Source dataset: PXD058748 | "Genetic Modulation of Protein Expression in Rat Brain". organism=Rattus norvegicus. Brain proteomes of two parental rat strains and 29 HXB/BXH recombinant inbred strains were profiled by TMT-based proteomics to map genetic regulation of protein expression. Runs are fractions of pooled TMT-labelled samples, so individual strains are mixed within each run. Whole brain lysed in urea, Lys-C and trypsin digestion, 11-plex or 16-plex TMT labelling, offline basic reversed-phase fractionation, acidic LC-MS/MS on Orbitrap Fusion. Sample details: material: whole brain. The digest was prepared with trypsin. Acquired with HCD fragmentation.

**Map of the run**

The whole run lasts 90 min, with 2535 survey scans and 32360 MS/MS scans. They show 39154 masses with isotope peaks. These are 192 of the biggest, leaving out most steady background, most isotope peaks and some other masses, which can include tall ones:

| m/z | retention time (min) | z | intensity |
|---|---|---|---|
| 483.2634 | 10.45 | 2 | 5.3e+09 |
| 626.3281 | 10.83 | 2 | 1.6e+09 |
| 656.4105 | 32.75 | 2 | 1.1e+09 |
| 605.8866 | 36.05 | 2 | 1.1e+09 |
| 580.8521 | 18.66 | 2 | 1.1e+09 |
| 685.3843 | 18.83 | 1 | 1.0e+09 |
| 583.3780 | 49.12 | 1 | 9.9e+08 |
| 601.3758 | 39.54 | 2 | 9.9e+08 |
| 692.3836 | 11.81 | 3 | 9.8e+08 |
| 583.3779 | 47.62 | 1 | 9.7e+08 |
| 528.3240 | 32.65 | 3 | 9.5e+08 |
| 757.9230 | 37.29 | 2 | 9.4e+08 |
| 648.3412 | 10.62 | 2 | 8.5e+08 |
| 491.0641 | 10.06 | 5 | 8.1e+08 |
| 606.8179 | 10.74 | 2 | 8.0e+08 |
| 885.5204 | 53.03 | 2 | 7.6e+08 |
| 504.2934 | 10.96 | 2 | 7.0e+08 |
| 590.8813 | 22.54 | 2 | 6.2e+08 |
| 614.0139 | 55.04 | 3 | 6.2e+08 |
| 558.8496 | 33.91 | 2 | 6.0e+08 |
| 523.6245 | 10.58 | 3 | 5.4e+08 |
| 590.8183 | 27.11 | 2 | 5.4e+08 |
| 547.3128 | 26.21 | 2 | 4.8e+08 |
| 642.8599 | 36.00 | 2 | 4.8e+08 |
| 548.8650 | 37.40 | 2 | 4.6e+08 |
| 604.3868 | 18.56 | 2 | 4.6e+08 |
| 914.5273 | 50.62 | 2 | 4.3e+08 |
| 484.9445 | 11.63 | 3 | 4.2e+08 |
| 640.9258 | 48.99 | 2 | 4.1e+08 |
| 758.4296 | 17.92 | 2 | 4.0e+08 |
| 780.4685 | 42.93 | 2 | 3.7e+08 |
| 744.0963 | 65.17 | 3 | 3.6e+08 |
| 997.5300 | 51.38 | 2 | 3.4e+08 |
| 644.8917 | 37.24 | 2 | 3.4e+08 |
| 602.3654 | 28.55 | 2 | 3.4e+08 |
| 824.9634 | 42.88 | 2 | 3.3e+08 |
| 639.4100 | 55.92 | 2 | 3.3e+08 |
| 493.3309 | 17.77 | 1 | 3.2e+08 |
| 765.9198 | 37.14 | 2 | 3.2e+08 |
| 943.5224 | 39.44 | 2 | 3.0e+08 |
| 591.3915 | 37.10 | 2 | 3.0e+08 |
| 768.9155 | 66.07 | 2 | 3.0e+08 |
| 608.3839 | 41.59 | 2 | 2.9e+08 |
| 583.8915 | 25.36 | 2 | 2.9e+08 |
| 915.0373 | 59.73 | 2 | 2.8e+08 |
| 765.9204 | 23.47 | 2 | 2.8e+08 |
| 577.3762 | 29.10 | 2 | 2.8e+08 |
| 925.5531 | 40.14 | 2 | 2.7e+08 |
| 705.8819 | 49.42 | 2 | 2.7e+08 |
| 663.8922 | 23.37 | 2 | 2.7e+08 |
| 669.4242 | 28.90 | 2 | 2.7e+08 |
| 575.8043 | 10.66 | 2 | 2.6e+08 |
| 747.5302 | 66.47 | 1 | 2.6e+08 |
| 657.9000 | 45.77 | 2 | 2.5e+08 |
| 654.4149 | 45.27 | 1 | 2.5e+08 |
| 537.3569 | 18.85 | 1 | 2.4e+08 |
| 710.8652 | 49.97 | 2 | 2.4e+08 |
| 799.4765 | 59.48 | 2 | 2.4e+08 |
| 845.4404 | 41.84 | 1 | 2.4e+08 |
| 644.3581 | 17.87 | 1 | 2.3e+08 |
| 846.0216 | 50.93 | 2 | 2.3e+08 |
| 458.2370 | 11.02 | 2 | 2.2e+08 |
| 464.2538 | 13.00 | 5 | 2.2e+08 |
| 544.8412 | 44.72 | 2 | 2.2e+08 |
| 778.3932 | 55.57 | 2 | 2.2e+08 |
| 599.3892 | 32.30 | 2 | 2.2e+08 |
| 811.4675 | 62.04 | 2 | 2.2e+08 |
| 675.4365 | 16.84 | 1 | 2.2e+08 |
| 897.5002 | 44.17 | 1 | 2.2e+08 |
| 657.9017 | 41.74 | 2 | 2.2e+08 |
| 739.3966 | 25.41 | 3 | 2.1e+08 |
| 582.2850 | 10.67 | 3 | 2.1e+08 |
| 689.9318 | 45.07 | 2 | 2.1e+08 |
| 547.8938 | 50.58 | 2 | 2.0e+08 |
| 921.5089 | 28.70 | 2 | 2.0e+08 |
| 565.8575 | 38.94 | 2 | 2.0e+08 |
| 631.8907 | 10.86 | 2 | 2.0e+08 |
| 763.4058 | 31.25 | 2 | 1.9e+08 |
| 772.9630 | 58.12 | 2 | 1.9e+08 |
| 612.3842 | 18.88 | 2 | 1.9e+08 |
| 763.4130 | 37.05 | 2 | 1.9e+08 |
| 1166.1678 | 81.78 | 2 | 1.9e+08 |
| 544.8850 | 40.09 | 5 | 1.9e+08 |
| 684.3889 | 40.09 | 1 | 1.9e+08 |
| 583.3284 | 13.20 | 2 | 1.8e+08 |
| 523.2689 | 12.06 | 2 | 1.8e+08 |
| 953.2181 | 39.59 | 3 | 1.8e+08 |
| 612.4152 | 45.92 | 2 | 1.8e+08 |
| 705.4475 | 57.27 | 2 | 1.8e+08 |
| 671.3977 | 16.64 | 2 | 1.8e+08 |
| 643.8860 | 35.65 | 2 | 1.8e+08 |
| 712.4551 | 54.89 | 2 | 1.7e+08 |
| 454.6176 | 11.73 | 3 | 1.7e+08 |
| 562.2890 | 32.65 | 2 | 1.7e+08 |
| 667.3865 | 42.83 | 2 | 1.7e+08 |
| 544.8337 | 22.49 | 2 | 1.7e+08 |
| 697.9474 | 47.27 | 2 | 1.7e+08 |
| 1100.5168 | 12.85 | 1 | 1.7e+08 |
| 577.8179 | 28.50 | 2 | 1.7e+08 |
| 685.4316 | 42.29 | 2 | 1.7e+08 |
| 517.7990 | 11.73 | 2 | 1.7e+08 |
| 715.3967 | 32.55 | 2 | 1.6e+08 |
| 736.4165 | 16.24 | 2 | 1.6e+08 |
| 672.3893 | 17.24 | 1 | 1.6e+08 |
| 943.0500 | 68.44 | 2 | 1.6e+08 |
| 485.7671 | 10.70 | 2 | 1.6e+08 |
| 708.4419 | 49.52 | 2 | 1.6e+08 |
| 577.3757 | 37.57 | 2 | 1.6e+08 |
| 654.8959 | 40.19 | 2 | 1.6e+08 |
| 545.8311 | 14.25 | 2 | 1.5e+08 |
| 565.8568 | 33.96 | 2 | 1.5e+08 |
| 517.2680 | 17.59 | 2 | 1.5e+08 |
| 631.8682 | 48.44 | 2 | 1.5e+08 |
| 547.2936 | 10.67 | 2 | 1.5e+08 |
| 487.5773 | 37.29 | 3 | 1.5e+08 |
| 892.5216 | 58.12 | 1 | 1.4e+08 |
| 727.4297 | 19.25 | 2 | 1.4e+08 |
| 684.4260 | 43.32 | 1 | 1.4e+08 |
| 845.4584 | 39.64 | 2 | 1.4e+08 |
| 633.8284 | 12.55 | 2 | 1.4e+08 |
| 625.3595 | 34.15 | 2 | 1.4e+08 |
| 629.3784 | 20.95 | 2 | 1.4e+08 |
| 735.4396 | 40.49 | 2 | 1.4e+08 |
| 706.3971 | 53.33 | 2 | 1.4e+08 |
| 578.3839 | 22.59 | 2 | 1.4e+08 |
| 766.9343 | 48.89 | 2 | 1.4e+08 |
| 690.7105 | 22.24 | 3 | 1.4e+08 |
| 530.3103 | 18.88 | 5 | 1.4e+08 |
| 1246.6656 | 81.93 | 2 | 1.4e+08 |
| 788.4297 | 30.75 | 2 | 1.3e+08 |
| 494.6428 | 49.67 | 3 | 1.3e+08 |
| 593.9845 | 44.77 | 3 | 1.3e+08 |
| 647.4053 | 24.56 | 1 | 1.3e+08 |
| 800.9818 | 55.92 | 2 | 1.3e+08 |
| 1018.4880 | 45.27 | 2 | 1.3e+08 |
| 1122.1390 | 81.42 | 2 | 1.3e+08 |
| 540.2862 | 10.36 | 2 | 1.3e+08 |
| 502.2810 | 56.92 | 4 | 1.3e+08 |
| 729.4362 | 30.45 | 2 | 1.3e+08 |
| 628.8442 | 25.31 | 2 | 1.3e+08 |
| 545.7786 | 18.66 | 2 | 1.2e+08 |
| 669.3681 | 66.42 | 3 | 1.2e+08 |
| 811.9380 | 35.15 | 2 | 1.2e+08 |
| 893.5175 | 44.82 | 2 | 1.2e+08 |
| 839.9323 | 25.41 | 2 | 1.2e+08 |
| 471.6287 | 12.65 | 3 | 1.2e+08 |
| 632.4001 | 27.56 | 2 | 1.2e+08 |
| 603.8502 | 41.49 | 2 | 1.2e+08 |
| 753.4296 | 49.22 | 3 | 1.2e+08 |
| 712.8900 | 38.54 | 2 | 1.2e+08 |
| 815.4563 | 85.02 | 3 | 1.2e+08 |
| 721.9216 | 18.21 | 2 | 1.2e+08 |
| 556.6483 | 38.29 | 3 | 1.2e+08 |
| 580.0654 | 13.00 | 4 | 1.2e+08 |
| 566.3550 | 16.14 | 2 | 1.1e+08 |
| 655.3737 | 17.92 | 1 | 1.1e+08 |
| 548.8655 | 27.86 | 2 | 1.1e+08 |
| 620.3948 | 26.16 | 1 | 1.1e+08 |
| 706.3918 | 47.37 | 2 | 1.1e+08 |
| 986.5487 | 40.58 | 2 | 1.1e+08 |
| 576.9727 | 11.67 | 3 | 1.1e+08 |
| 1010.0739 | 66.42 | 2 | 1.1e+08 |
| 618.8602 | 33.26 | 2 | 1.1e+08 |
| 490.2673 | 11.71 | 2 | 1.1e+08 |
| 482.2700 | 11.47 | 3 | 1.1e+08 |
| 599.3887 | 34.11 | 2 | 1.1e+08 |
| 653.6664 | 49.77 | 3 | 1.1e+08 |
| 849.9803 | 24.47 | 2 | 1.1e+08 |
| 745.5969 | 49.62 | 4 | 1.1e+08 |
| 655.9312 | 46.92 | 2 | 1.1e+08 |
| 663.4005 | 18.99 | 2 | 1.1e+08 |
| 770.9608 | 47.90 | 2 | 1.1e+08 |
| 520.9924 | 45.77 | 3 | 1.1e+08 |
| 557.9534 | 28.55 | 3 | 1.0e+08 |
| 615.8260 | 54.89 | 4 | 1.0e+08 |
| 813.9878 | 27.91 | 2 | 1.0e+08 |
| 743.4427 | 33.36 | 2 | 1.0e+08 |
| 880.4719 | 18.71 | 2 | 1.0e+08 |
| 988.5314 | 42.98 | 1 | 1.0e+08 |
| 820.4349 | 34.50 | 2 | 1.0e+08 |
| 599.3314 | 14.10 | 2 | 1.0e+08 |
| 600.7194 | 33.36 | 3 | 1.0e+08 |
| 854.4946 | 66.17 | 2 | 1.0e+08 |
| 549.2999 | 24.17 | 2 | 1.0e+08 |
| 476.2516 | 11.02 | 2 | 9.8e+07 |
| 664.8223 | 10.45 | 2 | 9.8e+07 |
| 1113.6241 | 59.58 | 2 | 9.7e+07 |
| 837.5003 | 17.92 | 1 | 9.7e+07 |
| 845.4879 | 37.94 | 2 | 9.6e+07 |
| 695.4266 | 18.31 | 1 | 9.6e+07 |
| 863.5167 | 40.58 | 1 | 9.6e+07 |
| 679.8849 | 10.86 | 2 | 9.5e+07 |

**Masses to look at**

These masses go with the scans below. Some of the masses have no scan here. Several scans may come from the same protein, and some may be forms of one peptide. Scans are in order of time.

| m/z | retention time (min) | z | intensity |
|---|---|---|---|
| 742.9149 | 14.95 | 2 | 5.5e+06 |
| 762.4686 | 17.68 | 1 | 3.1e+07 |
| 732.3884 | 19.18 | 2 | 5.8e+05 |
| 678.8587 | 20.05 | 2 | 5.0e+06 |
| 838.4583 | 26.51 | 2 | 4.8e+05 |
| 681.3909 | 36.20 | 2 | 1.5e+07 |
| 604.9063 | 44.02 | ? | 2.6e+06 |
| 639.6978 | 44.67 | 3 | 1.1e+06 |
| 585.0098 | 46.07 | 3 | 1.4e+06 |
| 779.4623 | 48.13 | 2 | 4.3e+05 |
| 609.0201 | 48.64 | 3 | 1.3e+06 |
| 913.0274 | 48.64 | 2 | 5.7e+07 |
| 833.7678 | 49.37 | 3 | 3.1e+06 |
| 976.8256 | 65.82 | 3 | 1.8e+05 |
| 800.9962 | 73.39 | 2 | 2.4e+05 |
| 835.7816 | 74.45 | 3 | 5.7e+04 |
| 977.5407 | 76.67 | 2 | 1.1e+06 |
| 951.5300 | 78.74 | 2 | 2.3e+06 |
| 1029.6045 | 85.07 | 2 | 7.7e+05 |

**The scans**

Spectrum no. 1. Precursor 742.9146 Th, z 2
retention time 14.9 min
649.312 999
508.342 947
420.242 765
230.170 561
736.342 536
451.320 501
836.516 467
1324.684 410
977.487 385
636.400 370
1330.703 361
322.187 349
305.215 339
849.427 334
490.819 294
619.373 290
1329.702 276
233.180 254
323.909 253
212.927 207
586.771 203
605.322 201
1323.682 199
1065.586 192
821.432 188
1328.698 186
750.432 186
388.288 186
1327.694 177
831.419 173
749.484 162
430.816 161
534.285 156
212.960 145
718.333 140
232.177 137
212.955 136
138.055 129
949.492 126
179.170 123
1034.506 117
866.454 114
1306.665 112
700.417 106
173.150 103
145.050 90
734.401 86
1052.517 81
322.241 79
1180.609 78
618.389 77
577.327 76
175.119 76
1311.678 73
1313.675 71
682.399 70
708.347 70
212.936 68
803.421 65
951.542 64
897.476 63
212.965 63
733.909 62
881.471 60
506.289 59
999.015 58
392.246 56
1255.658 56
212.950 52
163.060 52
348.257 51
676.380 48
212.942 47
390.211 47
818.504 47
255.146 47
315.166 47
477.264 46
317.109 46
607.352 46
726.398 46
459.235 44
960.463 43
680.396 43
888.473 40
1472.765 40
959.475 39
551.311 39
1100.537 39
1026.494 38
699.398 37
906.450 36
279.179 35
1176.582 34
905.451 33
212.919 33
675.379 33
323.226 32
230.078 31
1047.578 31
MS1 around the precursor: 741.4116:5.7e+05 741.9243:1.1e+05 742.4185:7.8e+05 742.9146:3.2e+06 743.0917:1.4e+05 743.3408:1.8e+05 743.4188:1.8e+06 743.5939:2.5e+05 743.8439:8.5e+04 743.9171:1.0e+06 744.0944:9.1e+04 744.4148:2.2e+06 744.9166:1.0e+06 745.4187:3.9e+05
Assignments: {"y1 +K(tmtpro)": 451.320, "y2 +G": 508.342, "y3 +Q": 636.400, "y4 +L": 749.484, "y5 +S": 836.516, "y6 +D": 951.542, "y7 +N": 1065.586, "b1 +(tmtpro)-D": 420.242, "b2 +N": 534.285, "b3 +D": 649.312, "b4 +S": 736.342, "b5 +L": 849.427, "b6 +Q": 977.487, "b7 +G": 1034.506, "y3-H2O": 618.389, "y3-NH3": 619.373, "y5-H2O": 818.504, "y7-H2O": 1047.578, "b4-H2O": 718.333, "b5-H2O": 831.419, "b6-H2O": 959.475, "b6-NH3": 960.463, "a1": 392.246, "a2": 506.289, "a4": 708.347, "a5": 821.432, "a6": 949.492, "prec-H2O²⁺": 733.909, "prec-NH3²⁺": 734.401, "ND internal": 230.078, "NDS internal": 317.109, "whole tag": 305.215}
Candidate peptides:
1. (tmtpro)-DNDSLQGK(tmtpro), probability 99%
Source protein: Rab GTPase-binding effector protein 1 (Rabep1, O35550)

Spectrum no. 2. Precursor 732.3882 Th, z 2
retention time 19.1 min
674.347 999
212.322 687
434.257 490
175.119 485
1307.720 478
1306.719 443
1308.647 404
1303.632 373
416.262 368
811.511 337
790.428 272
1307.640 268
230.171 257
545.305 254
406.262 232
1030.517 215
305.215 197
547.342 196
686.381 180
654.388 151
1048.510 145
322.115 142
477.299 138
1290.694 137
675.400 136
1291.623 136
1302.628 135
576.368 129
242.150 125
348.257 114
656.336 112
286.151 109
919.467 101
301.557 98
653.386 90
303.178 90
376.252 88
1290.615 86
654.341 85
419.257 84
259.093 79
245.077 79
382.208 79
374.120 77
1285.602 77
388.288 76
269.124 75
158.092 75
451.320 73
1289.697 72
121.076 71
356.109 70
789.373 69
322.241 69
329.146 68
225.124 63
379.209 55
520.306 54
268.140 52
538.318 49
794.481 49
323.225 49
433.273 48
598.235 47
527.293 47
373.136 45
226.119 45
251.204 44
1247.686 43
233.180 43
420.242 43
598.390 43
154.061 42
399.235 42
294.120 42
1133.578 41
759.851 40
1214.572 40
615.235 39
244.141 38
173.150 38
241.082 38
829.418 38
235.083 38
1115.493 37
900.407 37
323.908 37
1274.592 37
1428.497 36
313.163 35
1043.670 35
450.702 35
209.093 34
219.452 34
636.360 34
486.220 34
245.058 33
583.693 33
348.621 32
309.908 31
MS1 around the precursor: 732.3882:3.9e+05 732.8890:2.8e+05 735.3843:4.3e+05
Assignments: {"y1 +R": 175.119, "y2 +Q": 303.178, "y3 +L": 416.262, "y4 +E": 545.305, "y5 +E": 674.347, "y6 +D": 789.373, "y8 +IQ": 1030.517, "b1 +(tmtpro)-E": 434.257, "b2 +I": 547.342, "b3 +Q": 675.400, "b4 +D": 790.428, "b5 +E": 919.467, "b6 +E": 1048.510, "y1-NH3": 158.092, "y2-NH3": 286.151, "y3-NH3": 399.235, "y4-H2O": 527.293, "y5-H2O": 656.336, "y7-NH3": 900.407, "y7-NH3²⁺": 450.702, "a1": 406.262, "DEE-H2O internal": 356.109, "QDE internal": 373.136, "DEE internal": 374.120, "IQDE internal": 486.220, "whole tag": 305.215}
Candidate peptides:
1. (tmtpro)-EIQDEELQR, probability 99%
Source protein: Adaptor related protein complex 5 subunit zeta 1 (AABR07035428.2, A0ABK0LWU2)

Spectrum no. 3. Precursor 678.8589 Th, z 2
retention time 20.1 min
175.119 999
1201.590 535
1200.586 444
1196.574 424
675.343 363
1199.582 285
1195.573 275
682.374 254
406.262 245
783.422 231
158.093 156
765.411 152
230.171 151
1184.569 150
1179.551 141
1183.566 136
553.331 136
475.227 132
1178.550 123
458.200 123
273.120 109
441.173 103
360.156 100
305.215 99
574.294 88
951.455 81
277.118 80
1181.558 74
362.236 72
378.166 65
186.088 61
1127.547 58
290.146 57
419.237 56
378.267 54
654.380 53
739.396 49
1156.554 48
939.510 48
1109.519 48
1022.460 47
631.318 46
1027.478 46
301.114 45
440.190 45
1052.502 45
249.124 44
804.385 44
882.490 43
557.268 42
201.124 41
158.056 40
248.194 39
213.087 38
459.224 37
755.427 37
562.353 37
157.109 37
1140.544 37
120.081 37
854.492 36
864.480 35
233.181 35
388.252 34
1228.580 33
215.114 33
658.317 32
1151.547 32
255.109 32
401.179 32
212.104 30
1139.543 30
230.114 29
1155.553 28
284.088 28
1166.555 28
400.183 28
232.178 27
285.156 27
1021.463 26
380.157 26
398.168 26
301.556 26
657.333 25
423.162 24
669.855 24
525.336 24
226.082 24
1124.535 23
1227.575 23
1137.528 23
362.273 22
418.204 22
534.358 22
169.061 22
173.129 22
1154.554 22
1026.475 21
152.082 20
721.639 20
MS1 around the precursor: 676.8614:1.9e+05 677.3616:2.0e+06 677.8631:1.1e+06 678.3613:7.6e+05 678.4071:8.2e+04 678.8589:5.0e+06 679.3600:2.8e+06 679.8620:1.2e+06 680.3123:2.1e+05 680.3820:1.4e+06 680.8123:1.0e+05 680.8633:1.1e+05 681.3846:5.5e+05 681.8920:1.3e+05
Assignments: {"y1 +R": 175.119, "y2 +D": 290.146, "y3 +Q": 418.204, "y4 +G": 475.227, "y5 +V": 574.294, "y6 +T": 675.343, "y7 +E": 804.385, "y8 +F": 951.455, "b1 +(tmtpro)-T": 406.262, "b2 +F": 553.331, "b3 +E": 682.374, "b4 +T": 783.422, "b5 +V": 882.490, "b6 +G": 939.510, "y1-H2O": 157.109, "y1-NH3": 158.093, "y2-NH3": 273.120, "y3-NH3": 401.179, "y4-NH3": 458.200, "y5-NH3": 557.268, "y6-H2O": 657.333, "y6-NH3": 658.317, "b4-H2O": 765.411, "b5-H2O": 864.480, "a1": 378.267, "a2": 525.336, "a3": 654.380, "a4": 755.427, "a5": 854.492, "prec-H2O²⁺": 669.855, "TV-CO internal": 173.129, "GQ internal": 186.088, "TV internal": 201.124, "FE-CO internal": 249.124, "FE internal": 277.118, "VGQ internal": 285.156, "GQD internal": 301.114, "FET-H2O internal": 360.156, "FET internal": 378.166, "VGQD internal": 400.183, "imm. F": 120.081, "whole tag": 305.215}
Candidate peptides:
1. (tmtpro)-TFETVGQDR, probability 99%
Source protein: Medium-chain acyl-CoA ligase ACSF2, mitochondrial (Acsf2, Q499N5)

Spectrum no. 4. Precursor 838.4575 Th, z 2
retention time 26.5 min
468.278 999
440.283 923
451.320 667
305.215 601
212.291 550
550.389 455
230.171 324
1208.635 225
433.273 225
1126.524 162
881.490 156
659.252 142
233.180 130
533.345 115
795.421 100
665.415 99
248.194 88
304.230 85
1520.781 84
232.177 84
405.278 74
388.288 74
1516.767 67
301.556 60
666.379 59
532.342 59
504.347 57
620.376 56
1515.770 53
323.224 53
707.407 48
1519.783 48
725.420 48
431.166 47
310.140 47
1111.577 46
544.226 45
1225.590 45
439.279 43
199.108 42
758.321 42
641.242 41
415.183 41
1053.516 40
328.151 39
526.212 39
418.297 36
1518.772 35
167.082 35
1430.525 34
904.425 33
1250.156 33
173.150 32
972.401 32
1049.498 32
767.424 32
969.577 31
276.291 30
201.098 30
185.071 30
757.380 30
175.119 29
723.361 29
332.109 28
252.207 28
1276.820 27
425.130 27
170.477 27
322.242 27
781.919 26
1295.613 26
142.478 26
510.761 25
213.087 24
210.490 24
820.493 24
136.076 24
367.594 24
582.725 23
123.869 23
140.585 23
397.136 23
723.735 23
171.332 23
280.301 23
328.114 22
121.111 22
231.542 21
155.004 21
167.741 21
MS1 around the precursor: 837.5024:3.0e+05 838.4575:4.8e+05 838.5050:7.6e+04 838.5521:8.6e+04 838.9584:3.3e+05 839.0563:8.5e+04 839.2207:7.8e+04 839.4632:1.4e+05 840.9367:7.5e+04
Assignments: {"y1 +K(tmtpro)": 451.320, "y2 +V": 550.389, "y3 +D": 665.415, "y5 +SE": 881.490, "y7 +TE": 1111.577, "y8 +P": 1208.635, "b1 +(tmtpro)-Y": 468.278, "b3 +PT": 666.379, "b4 +E": 795.421, "b7 +SED": 1126.524, "b8 +V": 1225.590, "a1": 440.283, "a4": 767.424, "PT internal": 199.108, "PTE-H2O internal": 310.140, "PTE internal": 328.151, "SED internal": 332.109, "PTES internal": 415.183, "PTESE internal": 544.226, "PTESED internal": 659.252, "imm. Y": 136.076, "whole tag": 305.215}
Candidate peptides:
1. (tmtpro)-YPTESEDVK(tmtpro), probability 99%
Source protein: Vesicular acetylcholine transporter (Slc18a3, Q62666)

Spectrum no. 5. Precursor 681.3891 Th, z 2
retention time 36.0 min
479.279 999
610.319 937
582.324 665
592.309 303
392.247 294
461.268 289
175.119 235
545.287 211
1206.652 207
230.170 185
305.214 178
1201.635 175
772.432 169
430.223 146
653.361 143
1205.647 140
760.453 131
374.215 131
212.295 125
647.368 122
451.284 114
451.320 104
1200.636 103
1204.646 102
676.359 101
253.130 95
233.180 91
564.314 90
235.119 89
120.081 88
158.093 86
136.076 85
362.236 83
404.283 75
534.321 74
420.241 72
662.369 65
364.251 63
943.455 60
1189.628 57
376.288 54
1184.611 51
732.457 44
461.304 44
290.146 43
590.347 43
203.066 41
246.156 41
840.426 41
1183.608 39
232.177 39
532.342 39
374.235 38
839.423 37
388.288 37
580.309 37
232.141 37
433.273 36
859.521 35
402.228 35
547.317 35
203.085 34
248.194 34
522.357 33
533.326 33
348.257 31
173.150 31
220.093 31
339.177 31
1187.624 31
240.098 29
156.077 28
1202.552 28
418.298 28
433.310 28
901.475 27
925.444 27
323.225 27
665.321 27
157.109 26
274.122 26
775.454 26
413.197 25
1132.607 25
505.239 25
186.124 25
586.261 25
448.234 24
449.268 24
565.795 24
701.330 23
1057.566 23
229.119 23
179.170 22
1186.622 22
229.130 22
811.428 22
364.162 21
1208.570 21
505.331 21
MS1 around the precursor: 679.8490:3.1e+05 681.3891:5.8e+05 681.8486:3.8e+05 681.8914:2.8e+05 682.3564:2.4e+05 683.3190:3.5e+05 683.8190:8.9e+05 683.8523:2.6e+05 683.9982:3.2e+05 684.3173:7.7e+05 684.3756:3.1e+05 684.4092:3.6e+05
Assignments: {"y1 +R": 175.119, "y2 +A": 246.156, "y3 +Q": 374.215, "y7": 772.432, "y8 +E": 901.475, "b1 +(tmtpro)-G": 362.236, "b2 +V": 461.304, "b3 +E": 590.347, "b4 +G": 647.368, "b5 +L": 760.453, "b6 +V": 859.521, "y1-H2O": 157.109, "y1-NH3": 158.093, "y2-NH3": 229.130, "a2": 433.310, "a5": 732.457, "whole tag": 305.214}
Candidate peptides:
1. (tmtpro)-GVEGLVEQAR, probability 90%
Source protein: Intraflagellar transport protein 172 homolog (Ift172, Q9JKU3)

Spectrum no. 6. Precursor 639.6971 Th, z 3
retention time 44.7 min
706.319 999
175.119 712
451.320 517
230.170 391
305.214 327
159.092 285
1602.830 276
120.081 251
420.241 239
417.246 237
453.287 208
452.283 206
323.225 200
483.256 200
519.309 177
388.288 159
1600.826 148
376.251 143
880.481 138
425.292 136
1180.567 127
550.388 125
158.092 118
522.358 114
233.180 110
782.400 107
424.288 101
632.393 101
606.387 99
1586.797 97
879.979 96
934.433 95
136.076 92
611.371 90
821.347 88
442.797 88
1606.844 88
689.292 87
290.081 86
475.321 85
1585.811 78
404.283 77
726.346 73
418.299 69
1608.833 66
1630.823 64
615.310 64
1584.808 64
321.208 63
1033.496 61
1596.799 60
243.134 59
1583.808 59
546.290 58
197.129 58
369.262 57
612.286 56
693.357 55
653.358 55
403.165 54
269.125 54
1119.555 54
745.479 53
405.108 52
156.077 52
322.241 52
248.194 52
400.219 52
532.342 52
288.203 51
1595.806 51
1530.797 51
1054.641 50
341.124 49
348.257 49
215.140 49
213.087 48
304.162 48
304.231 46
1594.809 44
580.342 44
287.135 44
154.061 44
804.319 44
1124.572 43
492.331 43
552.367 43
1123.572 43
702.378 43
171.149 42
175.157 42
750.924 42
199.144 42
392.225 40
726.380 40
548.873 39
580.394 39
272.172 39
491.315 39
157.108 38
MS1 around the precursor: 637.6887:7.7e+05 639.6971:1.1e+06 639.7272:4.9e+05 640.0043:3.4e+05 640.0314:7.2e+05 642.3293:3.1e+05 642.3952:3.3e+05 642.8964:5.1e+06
Assignments: {"y1 +R": 175.119, "y2 +E": 304.162, "y3 +I": 417.246, "y4 +E": 546.290, "y5 +C(cam)": 706.319, "y6 +D": 821.347, "y7 +I": 934.433, "y8 +V": 1033.496, "y9 +F": 1180.567, "b1²⁺ +(tmtpro)-K(tmtpro)": 369.262, "b2²⁺ +F": 442.797, "b3²⁺ +V": 492.331, "b4²⁺ +I": 548.873, "b5²⁺ +D": 606.387, "b7²⁺ +C(cam)E": 750.924, "y1-H2O": 157.108, "y1-NH3": 158.092, "y2-NH3": 287.135, "y3-NH3": 400.219, "y5-NH3": 689.292, "y6-NH3": 804.319, "C(cam)EI internal": 403.165, "DC(cam)E internal": 405.108, "imm. F": 120.081, "whole tag": 305.214}
Candidate peptides:
1. (tmtpro)-K(tmtpro)FVIDC(cam)EIER, probability 99%
Source protein: Glutamate receptor 4 (Gria4, P19493)

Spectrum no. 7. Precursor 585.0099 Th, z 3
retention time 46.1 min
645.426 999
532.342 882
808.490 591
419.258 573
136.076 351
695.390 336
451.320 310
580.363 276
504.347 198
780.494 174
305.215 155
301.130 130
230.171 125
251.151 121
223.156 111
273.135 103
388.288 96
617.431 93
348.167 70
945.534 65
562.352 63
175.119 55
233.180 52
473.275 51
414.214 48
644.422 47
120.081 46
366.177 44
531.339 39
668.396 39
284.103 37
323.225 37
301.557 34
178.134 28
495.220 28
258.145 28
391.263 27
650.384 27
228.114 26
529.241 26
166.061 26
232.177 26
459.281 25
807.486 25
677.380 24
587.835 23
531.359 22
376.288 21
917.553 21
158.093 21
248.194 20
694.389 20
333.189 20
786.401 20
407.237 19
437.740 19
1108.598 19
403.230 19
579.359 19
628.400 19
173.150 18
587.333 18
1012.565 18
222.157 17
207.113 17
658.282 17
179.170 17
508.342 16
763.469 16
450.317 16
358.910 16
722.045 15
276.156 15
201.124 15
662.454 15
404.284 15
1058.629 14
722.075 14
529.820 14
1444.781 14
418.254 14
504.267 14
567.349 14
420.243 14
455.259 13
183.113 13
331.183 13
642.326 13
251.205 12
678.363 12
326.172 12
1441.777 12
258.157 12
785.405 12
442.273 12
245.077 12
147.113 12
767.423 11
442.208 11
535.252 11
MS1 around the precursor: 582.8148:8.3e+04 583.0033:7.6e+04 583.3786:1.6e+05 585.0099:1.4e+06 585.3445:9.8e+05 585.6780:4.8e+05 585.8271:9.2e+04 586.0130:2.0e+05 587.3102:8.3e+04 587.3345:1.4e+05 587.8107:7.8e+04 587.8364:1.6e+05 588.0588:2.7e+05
Assignments: {"y1 +K(tmtpro)": 451.320, "y2 +E": 580.363, "y3 +D": 695.390, "y6 +YHL": 1108.598, "b1 +(tmtpro)-N": 419.258, "b2 +I": 532.342, "b3 +L": 645.426, "b4 +Y": 808.490, "b5²⁺ +H": 473.275, "b6 +L": 1058.629, "b6²⁺": 529.820, "b7²⁺ +D": 587.333, "y2-H2O": 562.352, "y3-H2O": 677.380, "y3-NH3": 678.363, "b3-NH3": 628.400, "a1": 391.263, "a2": 504.347, "a3": 617.431, "a4": 780.494, "HL-CO internal": 223.156, "DE internal": 245.077, "HL internal": 251.151, "YH-CO internal": 273.135, "YH internal": 301.130, "HLD internal": 366.177, "LYH internal": 414.214, "HLDE internal": 495.220, "YHLD internal": 529.241, "imm. Y": 136.076, "whole tag": 305.215, "b7²⁺ isotope": 587.835}
Candidate peptides:
1. (tmtpro)-NILYHLDEK(tmtpro), probability 99%
Source protein: N-acetylated alpha-linked acidic dipeptidase-like 2 (Naaladl2, A0A8I6ACN8)

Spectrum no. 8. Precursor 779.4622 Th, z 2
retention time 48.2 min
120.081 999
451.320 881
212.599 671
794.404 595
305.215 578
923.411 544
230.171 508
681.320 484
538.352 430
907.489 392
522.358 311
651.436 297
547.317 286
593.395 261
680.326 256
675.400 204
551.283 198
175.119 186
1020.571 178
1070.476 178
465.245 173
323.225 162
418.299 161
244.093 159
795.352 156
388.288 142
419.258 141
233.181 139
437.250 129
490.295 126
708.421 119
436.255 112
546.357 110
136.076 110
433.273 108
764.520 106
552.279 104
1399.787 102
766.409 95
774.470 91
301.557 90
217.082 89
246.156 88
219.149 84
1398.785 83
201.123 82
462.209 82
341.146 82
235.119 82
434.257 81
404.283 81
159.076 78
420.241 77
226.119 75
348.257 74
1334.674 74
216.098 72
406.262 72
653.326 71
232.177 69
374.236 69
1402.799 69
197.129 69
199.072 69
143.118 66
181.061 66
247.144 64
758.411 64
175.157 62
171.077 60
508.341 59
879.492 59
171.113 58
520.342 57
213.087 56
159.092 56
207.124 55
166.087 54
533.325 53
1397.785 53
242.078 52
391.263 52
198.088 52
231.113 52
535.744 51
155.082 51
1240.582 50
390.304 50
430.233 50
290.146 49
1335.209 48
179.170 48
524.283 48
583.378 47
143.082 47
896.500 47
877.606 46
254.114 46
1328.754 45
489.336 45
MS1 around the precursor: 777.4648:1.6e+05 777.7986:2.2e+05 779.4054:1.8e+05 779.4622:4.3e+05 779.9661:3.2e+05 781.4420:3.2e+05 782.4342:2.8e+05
Assignments: {"y1 +K(tmtpro)": 451.320, "y2 +S": 538.352, "y3 +L": 651.436, "y4 +L": 764.520, "y5 +L": 877.606, "b1 +(tmtpro)-C(cam)": 465.245, "b2 +S": 552.279, "b3 +E": 681.320, "b4 +L": 794.404, "b5 +L": 907.489, "b6 +L": 1020.571, "y2-H2O": 520.342, "a1": 437.250, "a2": 524.283, "a3": 653.326, "a4": 766.409, "a5": 879.492, "whole tag": 305.215}
Candidate peptides:
1. (tmtpro)-C(cam)SELLLSK(tmtpro), probability 99%
Source protein: A-kinase anchoring protein 9 (Akap9, A0A0G2K548)

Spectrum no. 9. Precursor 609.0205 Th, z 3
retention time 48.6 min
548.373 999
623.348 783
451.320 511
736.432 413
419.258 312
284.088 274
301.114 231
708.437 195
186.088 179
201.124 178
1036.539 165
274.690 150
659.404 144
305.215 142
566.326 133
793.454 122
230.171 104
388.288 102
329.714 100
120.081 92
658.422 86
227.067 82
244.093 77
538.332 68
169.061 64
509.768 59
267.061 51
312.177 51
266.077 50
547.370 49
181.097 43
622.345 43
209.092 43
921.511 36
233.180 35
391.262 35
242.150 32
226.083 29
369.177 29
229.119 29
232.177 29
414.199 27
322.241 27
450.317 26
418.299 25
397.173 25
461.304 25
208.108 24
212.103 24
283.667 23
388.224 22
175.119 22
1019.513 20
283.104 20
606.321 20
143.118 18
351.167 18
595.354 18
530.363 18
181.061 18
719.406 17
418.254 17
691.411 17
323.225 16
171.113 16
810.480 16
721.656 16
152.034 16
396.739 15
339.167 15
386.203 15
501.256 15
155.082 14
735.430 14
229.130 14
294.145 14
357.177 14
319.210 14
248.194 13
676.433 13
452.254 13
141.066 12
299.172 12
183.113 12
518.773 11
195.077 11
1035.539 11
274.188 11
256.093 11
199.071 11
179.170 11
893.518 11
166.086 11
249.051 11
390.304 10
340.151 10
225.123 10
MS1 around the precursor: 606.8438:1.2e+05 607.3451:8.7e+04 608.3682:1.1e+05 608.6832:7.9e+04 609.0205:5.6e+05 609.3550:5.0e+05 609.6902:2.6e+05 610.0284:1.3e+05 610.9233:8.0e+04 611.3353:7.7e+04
Assignments: {"y1 +K(tmtpro)": 451.320, "y2 +P": 548.373, "y2²⁺": 274.690, "y3 +Q": 676.433, "b1 +(tmtpro)-N": 419.258, "b2 +F": 566.326, "b3 +G": 623.348, "b4 +I": 736.432, "b5 +G": 793.454, "b6 +Q": 921.511, "b7 +D": 1036.539, "y2-H2O": 530.363, "y3-H2O": 658.422, "y3-NH3": 659.404, "b3-NH3": 606.321, "b4-NH3": 719.406, "b7-NH3": 1019.513, "a1": 391.262, "a2": 538.332, "a3": 595.354, "a4": 708.437, "a6": 893.518, "GI-CO internal": 143.118, "GI internal": 171.113, "GQ internal": 186.088, "DI-CO internal": 201.124, "DI internal": 229.119, "IQ internal": 242.150, "QD internal": 244.093, "IGQ internal": 299.172, "GQD internal": 301.114, "QDI internal": 357.177, "IGQD internal": 414.199, "imm. F": 120.081, "whole tag": 305.215}
Candidate peptides:
1. (tmtpro)-NFGIGQDIQPK(tmtpro), probability 99%
Source protein: Large ribosomal subunit protein eL8 (Rpl7a, P62425)

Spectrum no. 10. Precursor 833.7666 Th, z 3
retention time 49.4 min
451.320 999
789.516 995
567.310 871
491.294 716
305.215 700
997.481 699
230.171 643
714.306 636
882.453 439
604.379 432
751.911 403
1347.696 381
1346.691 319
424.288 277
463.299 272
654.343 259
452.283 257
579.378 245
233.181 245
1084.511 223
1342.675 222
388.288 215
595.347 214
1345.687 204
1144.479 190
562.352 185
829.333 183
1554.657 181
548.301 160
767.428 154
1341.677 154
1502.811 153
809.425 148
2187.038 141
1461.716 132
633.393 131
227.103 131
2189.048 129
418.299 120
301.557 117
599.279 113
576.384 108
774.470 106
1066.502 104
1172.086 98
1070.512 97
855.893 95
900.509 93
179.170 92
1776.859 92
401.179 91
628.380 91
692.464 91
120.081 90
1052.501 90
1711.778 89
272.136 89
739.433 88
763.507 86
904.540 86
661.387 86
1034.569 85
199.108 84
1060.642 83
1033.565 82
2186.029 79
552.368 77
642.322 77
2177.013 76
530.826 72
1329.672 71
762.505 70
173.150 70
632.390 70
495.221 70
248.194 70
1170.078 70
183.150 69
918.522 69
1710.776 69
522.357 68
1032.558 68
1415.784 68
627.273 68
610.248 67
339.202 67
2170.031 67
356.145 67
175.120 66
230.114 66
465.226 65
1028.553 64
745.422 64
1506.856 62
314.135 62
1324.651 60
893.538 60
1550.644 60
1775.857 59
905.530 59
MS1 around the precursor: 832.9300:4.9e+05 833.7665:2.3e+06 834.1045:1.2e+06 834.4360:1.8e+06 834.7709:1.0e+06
Assignments: {"y1 +K(tmtpro)": 451.320, "y2 +Q": 579.378, "y3 +L": 692.464, "y4 +P": 789.516, "y5 +D": 904.540, "y6 +R": 1060.642, "y6²⁺": 530.826, "y7²⁺ +E": 595.347, "y9 +PE": 1415.784, "y10 +S": 1502.811, "y10²⁺": 751.911, "y11²⁺ +D": 809.425, "b1 +(tmtpro)-F": 452.283, "b2 +D": 567.310, "b3 +S": 654.343, "b4 +L": 767.428, "b5 +D": 882.453, "b6 +D": 997.481, "b7 +S": 1084.511, "b12": 1710.776, "b12²⁺": 855.893, "y2-NH3": 562.352, "b7-H2O": 1066.502, "a1": 424.288, "a4": 739.433, "PE-CO internal": 199.108, "PE internal": 227.103, "RD internal": 272.136, "SPE internal": 314.135, "PLQ internal": 339.202, "PEE internal": 356.145, "ERD internal": 401.179, "PEERD internal": 627.273, "imm. F": 120.081, "whole tag": 305.215, "b12 isotope": 1711.778}
Candidate peptides:
1. (tmtpro)-FDSLDDSPEERDPLQK(tmtpro), probability 99%
Source protein: Succinate dehydrogenase assembly factor 4, mitochondrial (Sdhaf4, A6JJB3)

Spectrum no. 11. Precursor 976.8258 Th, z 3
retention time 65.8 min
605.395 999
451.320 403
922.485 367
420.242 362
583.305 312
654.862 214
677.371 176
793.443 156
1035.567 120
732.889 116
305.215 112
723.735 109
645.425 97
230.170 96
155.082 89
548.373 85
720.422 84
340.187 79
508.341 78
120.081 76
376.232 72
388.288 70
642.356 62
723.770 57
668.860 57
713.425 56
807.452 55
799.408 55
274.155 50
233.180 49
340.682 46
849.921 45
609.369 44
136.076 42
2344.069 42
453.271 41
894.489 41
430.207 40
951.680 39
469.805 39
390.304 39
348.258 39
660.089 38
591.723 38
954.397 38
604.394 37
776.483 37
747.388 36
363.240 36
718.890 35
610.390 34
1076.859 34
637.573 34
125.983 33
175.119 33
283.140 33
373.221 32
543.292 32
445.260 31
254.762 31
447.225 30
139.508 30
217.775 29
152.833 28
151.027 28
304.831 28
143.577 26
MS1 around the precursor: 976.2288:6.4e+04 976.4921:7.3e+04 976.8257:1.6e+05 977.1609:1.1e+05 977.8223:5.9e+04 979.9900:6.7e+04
Assignments: {"y1 +K(tmtpro)": 451.320, "y2 +G": 508.341, "y3 +P": 605.395, "y4 +D": 720.422, "y5 +S": 807.452, "b1 +(tmtpro)-D": 420.242, "b2 +Y": 583.305, "b4 +PL": 793.443, "b5 +E": 922.485, "b6 +L": 1035.567, "a5": 894.489, "PG internal": 155.082, "PLE internal": 340.187, "PLEL internal": 453.271, "imm. F": 120.081, "imm. Y": 136.076, "whole tag": 305.215}
Candidate peptides:
1. (tmtpro)-DYPLELFM(ox)AQC(cam)YGNVSDPGK(tmtpro), probability 90%
Source protein: 2-oxoisovalerate dehydrogenase subunit alpha, mitochondrial (Bckdha, P11960)

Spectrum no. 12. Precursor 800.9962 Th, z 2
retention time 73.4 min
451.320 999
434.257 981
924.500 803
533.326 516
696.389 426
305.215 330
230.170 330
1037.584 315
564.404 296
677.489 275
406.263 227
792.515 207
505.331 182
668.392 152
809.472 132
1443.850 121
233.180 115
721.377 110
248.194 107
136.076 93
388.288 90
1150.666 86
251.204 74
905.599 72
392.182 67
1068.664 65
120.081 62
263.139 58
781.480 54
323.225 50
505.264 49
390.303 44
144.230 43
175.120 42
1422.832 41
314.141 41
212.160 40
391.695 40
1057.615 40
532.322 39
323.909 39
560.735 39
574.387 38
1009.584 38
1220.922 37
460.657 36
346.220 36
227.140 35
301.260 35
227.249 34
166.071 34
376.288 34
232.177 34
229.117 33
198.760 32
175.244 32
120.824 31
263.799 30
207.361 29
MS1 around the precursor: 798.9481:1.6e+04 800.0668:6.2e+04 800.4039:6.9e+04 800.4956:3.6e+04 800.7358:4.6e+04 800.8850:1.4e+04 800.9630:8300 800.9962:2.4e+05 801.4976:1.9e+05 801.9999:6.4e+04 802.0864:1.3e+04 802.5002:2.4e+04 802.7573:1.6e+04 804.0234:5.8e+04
Assignments: {"y1 +K(tmtpro)": 451.320, "y2 +L": 564.404, "y3 +L": 677.489, "y4 +D": 792.515, "y5 +L": 905.599, "y6 +Y": 1068.664, "b1 +(tmtpro)-E": 434.257, "b2 +V": 533.326, "b3 +Y": 696.389, "b4 +L": 809.472, "b5 +D": 924.500, "b6 +L": 1037.584, "b7 +L": 1150.666, "a1": 406.263, "a2": 505.331, "a3": 668.392, "a4": 781.480, "a6": 1009.584, "LD internal": 229.117, "VY internal": 263.139, "YLD internal": 392.182, "YLDL internal": 505.264, "imm. Y": 136.076, "whole tag": 305.215}
Candidate peptides:
1. (tmtpro)-EVYLDLLK(tmtpro), probability 99%
Source protein: TOM1-like protein 1 (Tom1l1, F1LM81)

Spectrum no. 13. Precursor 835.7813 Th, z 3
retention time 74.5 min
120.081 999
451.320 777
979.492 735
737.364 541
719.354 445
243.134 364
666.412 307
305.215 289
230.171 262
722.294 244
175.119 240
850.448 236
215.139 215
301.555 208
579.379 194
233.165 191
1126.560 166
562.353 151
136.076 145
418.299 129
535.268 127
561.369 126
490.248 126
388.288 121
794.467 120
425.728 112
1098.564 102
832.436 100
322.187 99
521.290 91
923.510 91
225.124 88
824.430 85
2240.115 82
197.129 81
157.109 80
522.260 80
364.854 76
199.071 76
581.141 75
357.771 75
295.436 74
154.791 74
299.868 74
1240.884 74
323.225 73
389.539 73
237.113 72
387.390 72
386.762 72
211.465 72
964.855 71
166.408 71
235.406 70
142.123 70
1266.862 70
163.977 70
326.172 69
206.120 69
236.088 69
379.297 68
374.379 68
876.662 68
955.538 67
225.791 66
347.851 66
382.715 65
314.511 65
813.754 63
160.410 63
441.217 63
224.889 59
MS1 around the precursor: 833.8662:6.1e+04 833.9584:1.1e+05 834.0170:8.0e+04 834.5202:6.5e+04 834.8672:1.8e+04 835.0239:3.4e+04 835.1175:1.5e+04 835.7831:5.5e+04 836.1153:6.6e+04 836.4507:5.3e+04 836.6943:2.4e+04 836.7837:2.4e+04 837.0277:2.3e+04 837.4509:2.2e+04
Assignments: {"y1 +K(tmtpro)": 451.320, "y2 +Q": 579.379, "y3 +S": 666.412, "y4 +Q": 794.467, "y5 +E": 923.510, "b2 +(tmtpro)-DD": 535.268, "b4 +TT": 737.364, "b5 +I": 850.448, "b6 +E": 979.492, "b7 +F": 1126.560, "y2-H2O": 561.369, "y2-NH3": 562.353, "b4-H2O": 719.354, "b5-H2O": 832.436, "a7": 1098.564, "TI-H2O internal": 197.129, "TI internal": 215.139, "IE-H2O internal": 225.124, "IE internal": 243.134, "imm. F": 120.081, "whole tag": 305.215}
Candidate peptides:
1. (tmtpro)-DDTTIEFLELTEQSQK(tmtpro), probability 99%
Source protein: A-kinase anchoring protein 9 (Akap9, A0A0G2K548)

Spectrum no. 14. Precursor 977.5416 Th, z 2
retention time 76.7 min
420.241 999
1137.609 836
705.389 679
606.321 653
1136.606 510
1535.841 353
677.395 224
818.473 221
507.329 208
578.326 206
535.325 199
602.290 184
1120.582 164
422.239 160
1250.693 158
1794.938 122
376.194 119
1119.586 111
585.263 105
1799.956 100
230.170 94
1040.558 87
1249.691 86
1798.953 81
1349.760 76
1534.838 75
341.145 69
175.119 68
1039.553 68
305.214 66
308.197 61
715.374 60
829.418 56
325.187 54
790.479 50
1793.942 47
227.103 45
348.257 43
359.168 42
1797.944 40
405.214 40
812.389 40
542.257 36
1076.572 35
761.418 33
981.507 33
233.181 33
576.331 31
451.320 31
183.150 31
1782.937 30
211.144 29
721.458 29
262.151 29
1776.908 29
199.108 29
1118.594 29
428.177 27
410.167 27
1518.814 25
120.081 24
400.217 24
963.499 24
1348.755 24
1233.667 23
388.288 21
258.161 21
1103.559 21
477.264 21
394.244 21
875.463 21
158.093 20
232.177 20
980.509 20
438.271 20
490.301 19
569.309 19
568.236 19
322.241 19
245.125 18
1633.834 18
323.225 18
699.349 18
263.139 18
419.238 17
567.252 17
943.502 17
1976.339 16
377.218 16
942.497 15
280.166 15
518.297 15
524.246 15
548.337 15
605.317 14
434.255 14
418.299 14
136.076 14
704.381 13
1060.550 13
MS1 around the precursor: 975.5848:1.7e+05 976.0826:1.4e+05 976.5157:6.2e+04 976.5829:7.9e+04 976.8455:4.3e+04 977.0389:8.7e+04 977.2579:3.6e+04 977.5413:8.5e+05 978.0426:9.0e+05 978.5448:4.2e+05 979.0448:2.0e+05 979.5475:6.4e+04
Assignments: {"y1 +R": 175.119, "y2 +S": 262.151, "y3 +N": 376.194, "y5 +PE": 602.290, "y6 +L": 715.374, "y7 +N": 829.418, "y8 +I": 942.497, "y9 +P": 1039.553, "y10 +P": 1136.606, "y11 +I": 1249.691, "y12 +V": 1348.755, "y13 +W": 1534.838, "b1 +(tmtpro)-D": 420.241, "b2 +W": 606.321, "b3 +V": 705.389, "b4 +I": 818.473, "y1-NH3": 158.093, "y2-NH3": 245.125, "y3-NH3": 359.168, "y5-NH3": 585.263, "y7-NH3": 812.389, "y10-H2O": 1118.594, "y10-NH3": 1119.586, "a2": 578.326, "a3": 677.395, "a4": 790.479, "IP-CO internal": 183.150, "PE-CO internal": 199.108, "IP internal": 211.144, "PE internal": 227.103, "IPP internal": 308.197, "PIN internal": 325.187, "PEN internal": 341.145, "PPIN internal": 422.239, "PENS internal": 428.177, "PINL internal": 438.271, "PPINL internal": 535.325, "whole tag": 305.214, "y8 isotope": 943.502, "y9 isotope": 1040.558}
Candidate peptides:
1. (tmtpro)-DWVIPPINLPENSR, probability 99%
Source protein: Cadherin-2 (Cdh2, Q9Z1Y3)

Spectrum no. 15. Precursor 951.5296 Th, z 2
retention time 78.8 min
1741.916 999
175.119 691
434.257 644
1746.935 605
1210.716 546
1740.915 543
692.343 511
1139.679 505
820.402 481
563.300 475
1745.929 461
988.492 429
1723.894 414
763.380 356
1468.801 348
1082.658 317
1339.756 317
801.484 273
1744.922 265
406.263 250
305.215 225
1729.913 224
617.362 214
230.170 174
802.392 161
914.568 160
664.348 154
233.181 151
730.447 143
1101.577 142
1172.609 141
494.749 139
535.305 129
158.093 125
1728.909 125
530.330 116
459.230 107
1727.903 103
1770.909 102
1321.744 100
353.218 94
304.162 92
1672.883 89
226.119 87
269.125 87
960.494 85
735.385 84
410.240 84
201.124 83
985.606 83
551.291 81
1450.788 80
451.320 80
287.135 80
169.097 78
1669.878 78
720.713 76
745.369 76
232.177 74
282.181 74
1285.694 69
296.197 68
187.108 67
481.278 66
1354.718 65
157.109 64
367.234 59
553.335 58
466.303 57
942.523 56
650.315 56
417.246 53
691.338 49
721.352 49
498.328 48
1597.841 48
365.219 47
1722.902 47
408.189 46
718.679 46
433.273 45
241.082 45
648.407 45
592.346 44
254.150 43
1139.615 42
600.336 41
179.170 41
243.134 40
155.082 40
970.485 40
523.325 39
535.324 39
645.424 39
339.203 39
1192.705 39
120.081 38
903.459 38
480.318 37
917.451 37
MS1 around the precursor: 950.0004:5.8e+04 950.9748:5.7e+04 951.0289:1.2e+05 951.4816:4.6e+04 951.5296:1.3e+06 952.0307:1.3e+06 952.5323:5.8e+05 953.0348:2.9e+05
Assignments: {"y1 +R": 175.119, "y2 +E": 304.162, "y3 +I": 417.246, "y4 +L": 530.330, "y5 +S": 617.362, "y6 +L": 730.447, "y7 +A": 801.484, "y8 +L": 914.568, "y9 +A": 985.606, "y10 +P": 1082.658, "y11 +G": 1139.679, "y12 +A": 1210.716, "y13 +E": 1339.756, "y14 +E": 1468.801, "b1 +(tmtpro)-E": 434.257, "b2 +E": 563.300, "b3 +E": 692.343, "b4 +A": 763.380, "b5 +G": 820.402, "b6 +P": 917.451, "b7 +A": 988.492, "b8 +L": 1101.577, "b9 +A": 1172.609, "b10 +L": 1285.694, "y1-H2O": 157.109, "y1-NH3": 158.093, "y2-NH3": 287.135, "y5-NH3": 600.336, "y12-H2O": 1192.705, "y13-H2O": 1321.744, "y14-H2O": 1450.788, "b4-H2O": 745.369, "b5-H2O": 802.392, "b7-H2O": 970.485, "b11-H2O": 1354.718, "a1": 406.263, "a2": 535.305, "a3": 664.348, "a4": 735.385, "a7": 960.494, "prec-H2O²⁺": 942.523, "GP internal": 155.082, "PA internal": 169.097, "LS internal": 201.124, "AGP internal": 226.119, "IE internal": 243.134, "PAL internal": 282.181, "GPAL internal": 339.203, "PALA internal": 353.218, "PALAL internal": 466.303, "PALALS internal": 553.335, "whole tag": 305.215}
Candidate peptides:
1. (tmtpro)-EEEAGPALALSLIER, probability 99%
Source protein: 1-phosphatidylinositol 4,5-bisphosphate phosphodiesterase delta-1 (Plcd1, P10688)

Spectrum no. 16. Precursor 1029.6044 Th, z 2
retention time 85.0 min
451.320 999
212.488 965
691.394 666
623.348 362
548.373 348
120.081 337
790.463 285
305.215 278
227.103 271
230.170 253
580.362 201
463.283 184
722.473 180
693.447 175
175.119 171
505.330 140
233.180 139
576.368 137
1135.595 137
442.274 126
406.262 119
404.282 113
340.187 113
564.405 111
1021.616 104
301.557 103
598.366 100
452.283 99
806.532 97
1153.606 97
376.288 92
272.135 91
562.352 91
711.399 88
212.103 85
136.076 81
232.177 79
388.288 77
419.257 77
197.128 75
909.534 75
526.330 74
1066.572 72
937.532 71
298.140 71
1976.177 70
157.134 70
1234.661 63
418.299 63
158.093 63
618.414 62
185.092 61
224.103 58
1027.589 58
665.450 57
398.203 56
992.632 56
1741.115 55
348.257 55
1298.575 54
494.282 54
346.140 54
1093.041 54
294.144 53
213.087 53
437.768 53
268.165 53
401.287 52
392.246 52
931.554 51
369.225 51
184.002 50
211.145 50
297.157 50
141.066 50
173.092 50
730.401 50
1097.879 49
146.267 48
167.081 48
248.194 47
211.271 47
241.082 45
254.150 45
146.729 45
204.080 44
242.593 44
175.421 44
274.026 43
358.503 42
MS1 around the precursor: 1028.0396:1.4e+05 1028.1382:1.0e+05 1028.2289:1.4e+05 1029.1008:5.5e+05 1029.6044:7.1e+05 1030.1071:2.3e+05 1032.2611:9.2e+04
Assignments: {"y1 +K(tmtpro)": 451.320, "y2 +E": 580.362, "y3 +L": 693.447, "y4 +L": 806.532, "y6 +SV": 992.632, "b1 +(tmtpro)-T": 406.262, "b2 +G": 463.283, "b3 +L": 576.368, "b4 +D": 691.394, "b5 +V": 790.463, "b6 +F": 937.532, "b7 +E": 1066.572, "b8 +S": 1153.606, "y2-H2O": 562.352, "b8-H2O": 1135.595, "b9-H2O": 1234.661, "a3": 548.373, "a6": 909.534, "imm. F": 120.081, "whole tag": 305.215}
Candidate peptides:
1. (tmtpro)-TGLDVFESVLLEK(tmtpro), probability 99%
Source protein: N-acetylated alpha-linked acidic dipeptidase-like 2 (Naaladl2, A0A8I6ACN8)

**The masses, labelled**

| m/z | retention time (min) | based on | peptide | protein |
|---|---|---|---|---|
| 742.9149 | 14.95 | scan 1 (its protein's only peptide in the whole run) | (tmtpro)-DNDSLQGK(tmtpro) | Rabep1 (rests on one peptide) |
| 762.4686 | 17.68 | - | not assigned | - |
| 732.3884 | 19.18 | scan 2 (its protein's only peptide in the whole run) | (tmtpro)-EIQDEELQR | Adaptor related protein complex 5 subunit zeta 1 (A0ABK0LWU2) (rests on one peptide) |
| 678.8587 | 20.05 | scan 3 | (tmtpro)-TFETVGQDR | Acsf2 |
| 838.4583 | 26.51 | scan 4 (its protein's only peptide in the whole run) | (tmtpro)-YPTESEDVK(tmtpro) | Slc18a3 (rests on one peptide) |
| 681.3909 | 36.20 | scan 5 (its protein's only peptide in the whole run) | (tmtpro)-GVEGLVEQAR | Ift172 (rests on one peptide) |
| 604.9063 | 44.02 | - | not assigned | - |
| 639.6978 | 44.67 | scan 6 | (tmtpro)-K(tmtpro)FVIDC(cam)EIER | Gria4 |
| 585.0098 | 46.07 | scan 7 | (tmtpro)-NILYHLDEK(tmtpro) | Naaladl2 |
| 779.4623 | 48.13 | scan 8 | (tmtpro)-C(cam)SELLLSK(tmtpro) | Akap9 |
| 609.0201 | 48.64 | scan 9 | (tmtpro)-NFGIGQDIQPK(tmtpro) | Rpl7a |
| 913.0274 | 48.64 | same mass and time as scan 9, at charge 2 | (tmtpro)-NFGIGQDIQPK(tmtpro) | Rpl7a |
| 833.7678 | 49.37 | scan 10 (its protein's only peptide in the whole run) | (tmtpro)-FDSLDDSPEERDPLQK(tmtpro) | Sdhaf4 (rests on one peptide) |
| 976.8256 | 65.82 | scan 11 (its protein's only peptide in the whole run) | (tmtpro)-DYPLELFM(ox)AQC(cam)YGNVSDPGK(tmtpro) | Bckdha (rests on one peptide) |
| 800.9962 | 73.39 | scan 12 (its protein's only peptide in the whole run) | (tmtpro)-EVYLDLLK(tmtpro) | Tom1l1 (rests on one peptide) |
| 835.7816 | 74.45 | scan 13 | (tmtpro)-DDTTIEFLELTEQSQK(tmtpro) | Akap9 |
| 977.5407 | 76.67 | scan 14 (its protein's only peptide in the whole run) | (tmtpro)-DWVIPPINLPENSR | Cdh2 (rests on one peptide) |
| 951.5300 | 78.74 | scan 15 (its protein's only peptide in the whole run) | (tmtpro)-EEEAGPALALSLIER | Plcd1 (rests on one peptide) |
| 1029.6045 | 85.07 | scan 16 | (tmtpro)-TGLDVFESVLLEK(tmtpro) | Naaladl2 |

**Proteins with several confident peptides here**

- Scans 7 and 16: 2 peptides of N-acetylated alpha-linked acidic dipeptidase-like 2 (Naaladl2, A0A8I6ACN8). These scans cover residues 731-739 and 782-794 of its 795 residues.
- Scans 8 and 13: 2 peptides of A-kinase anchoring protein 9 (Akap9, A0A0G2K548). These scans cover residues 209-224 and 2090-2097 of its 3847 residues.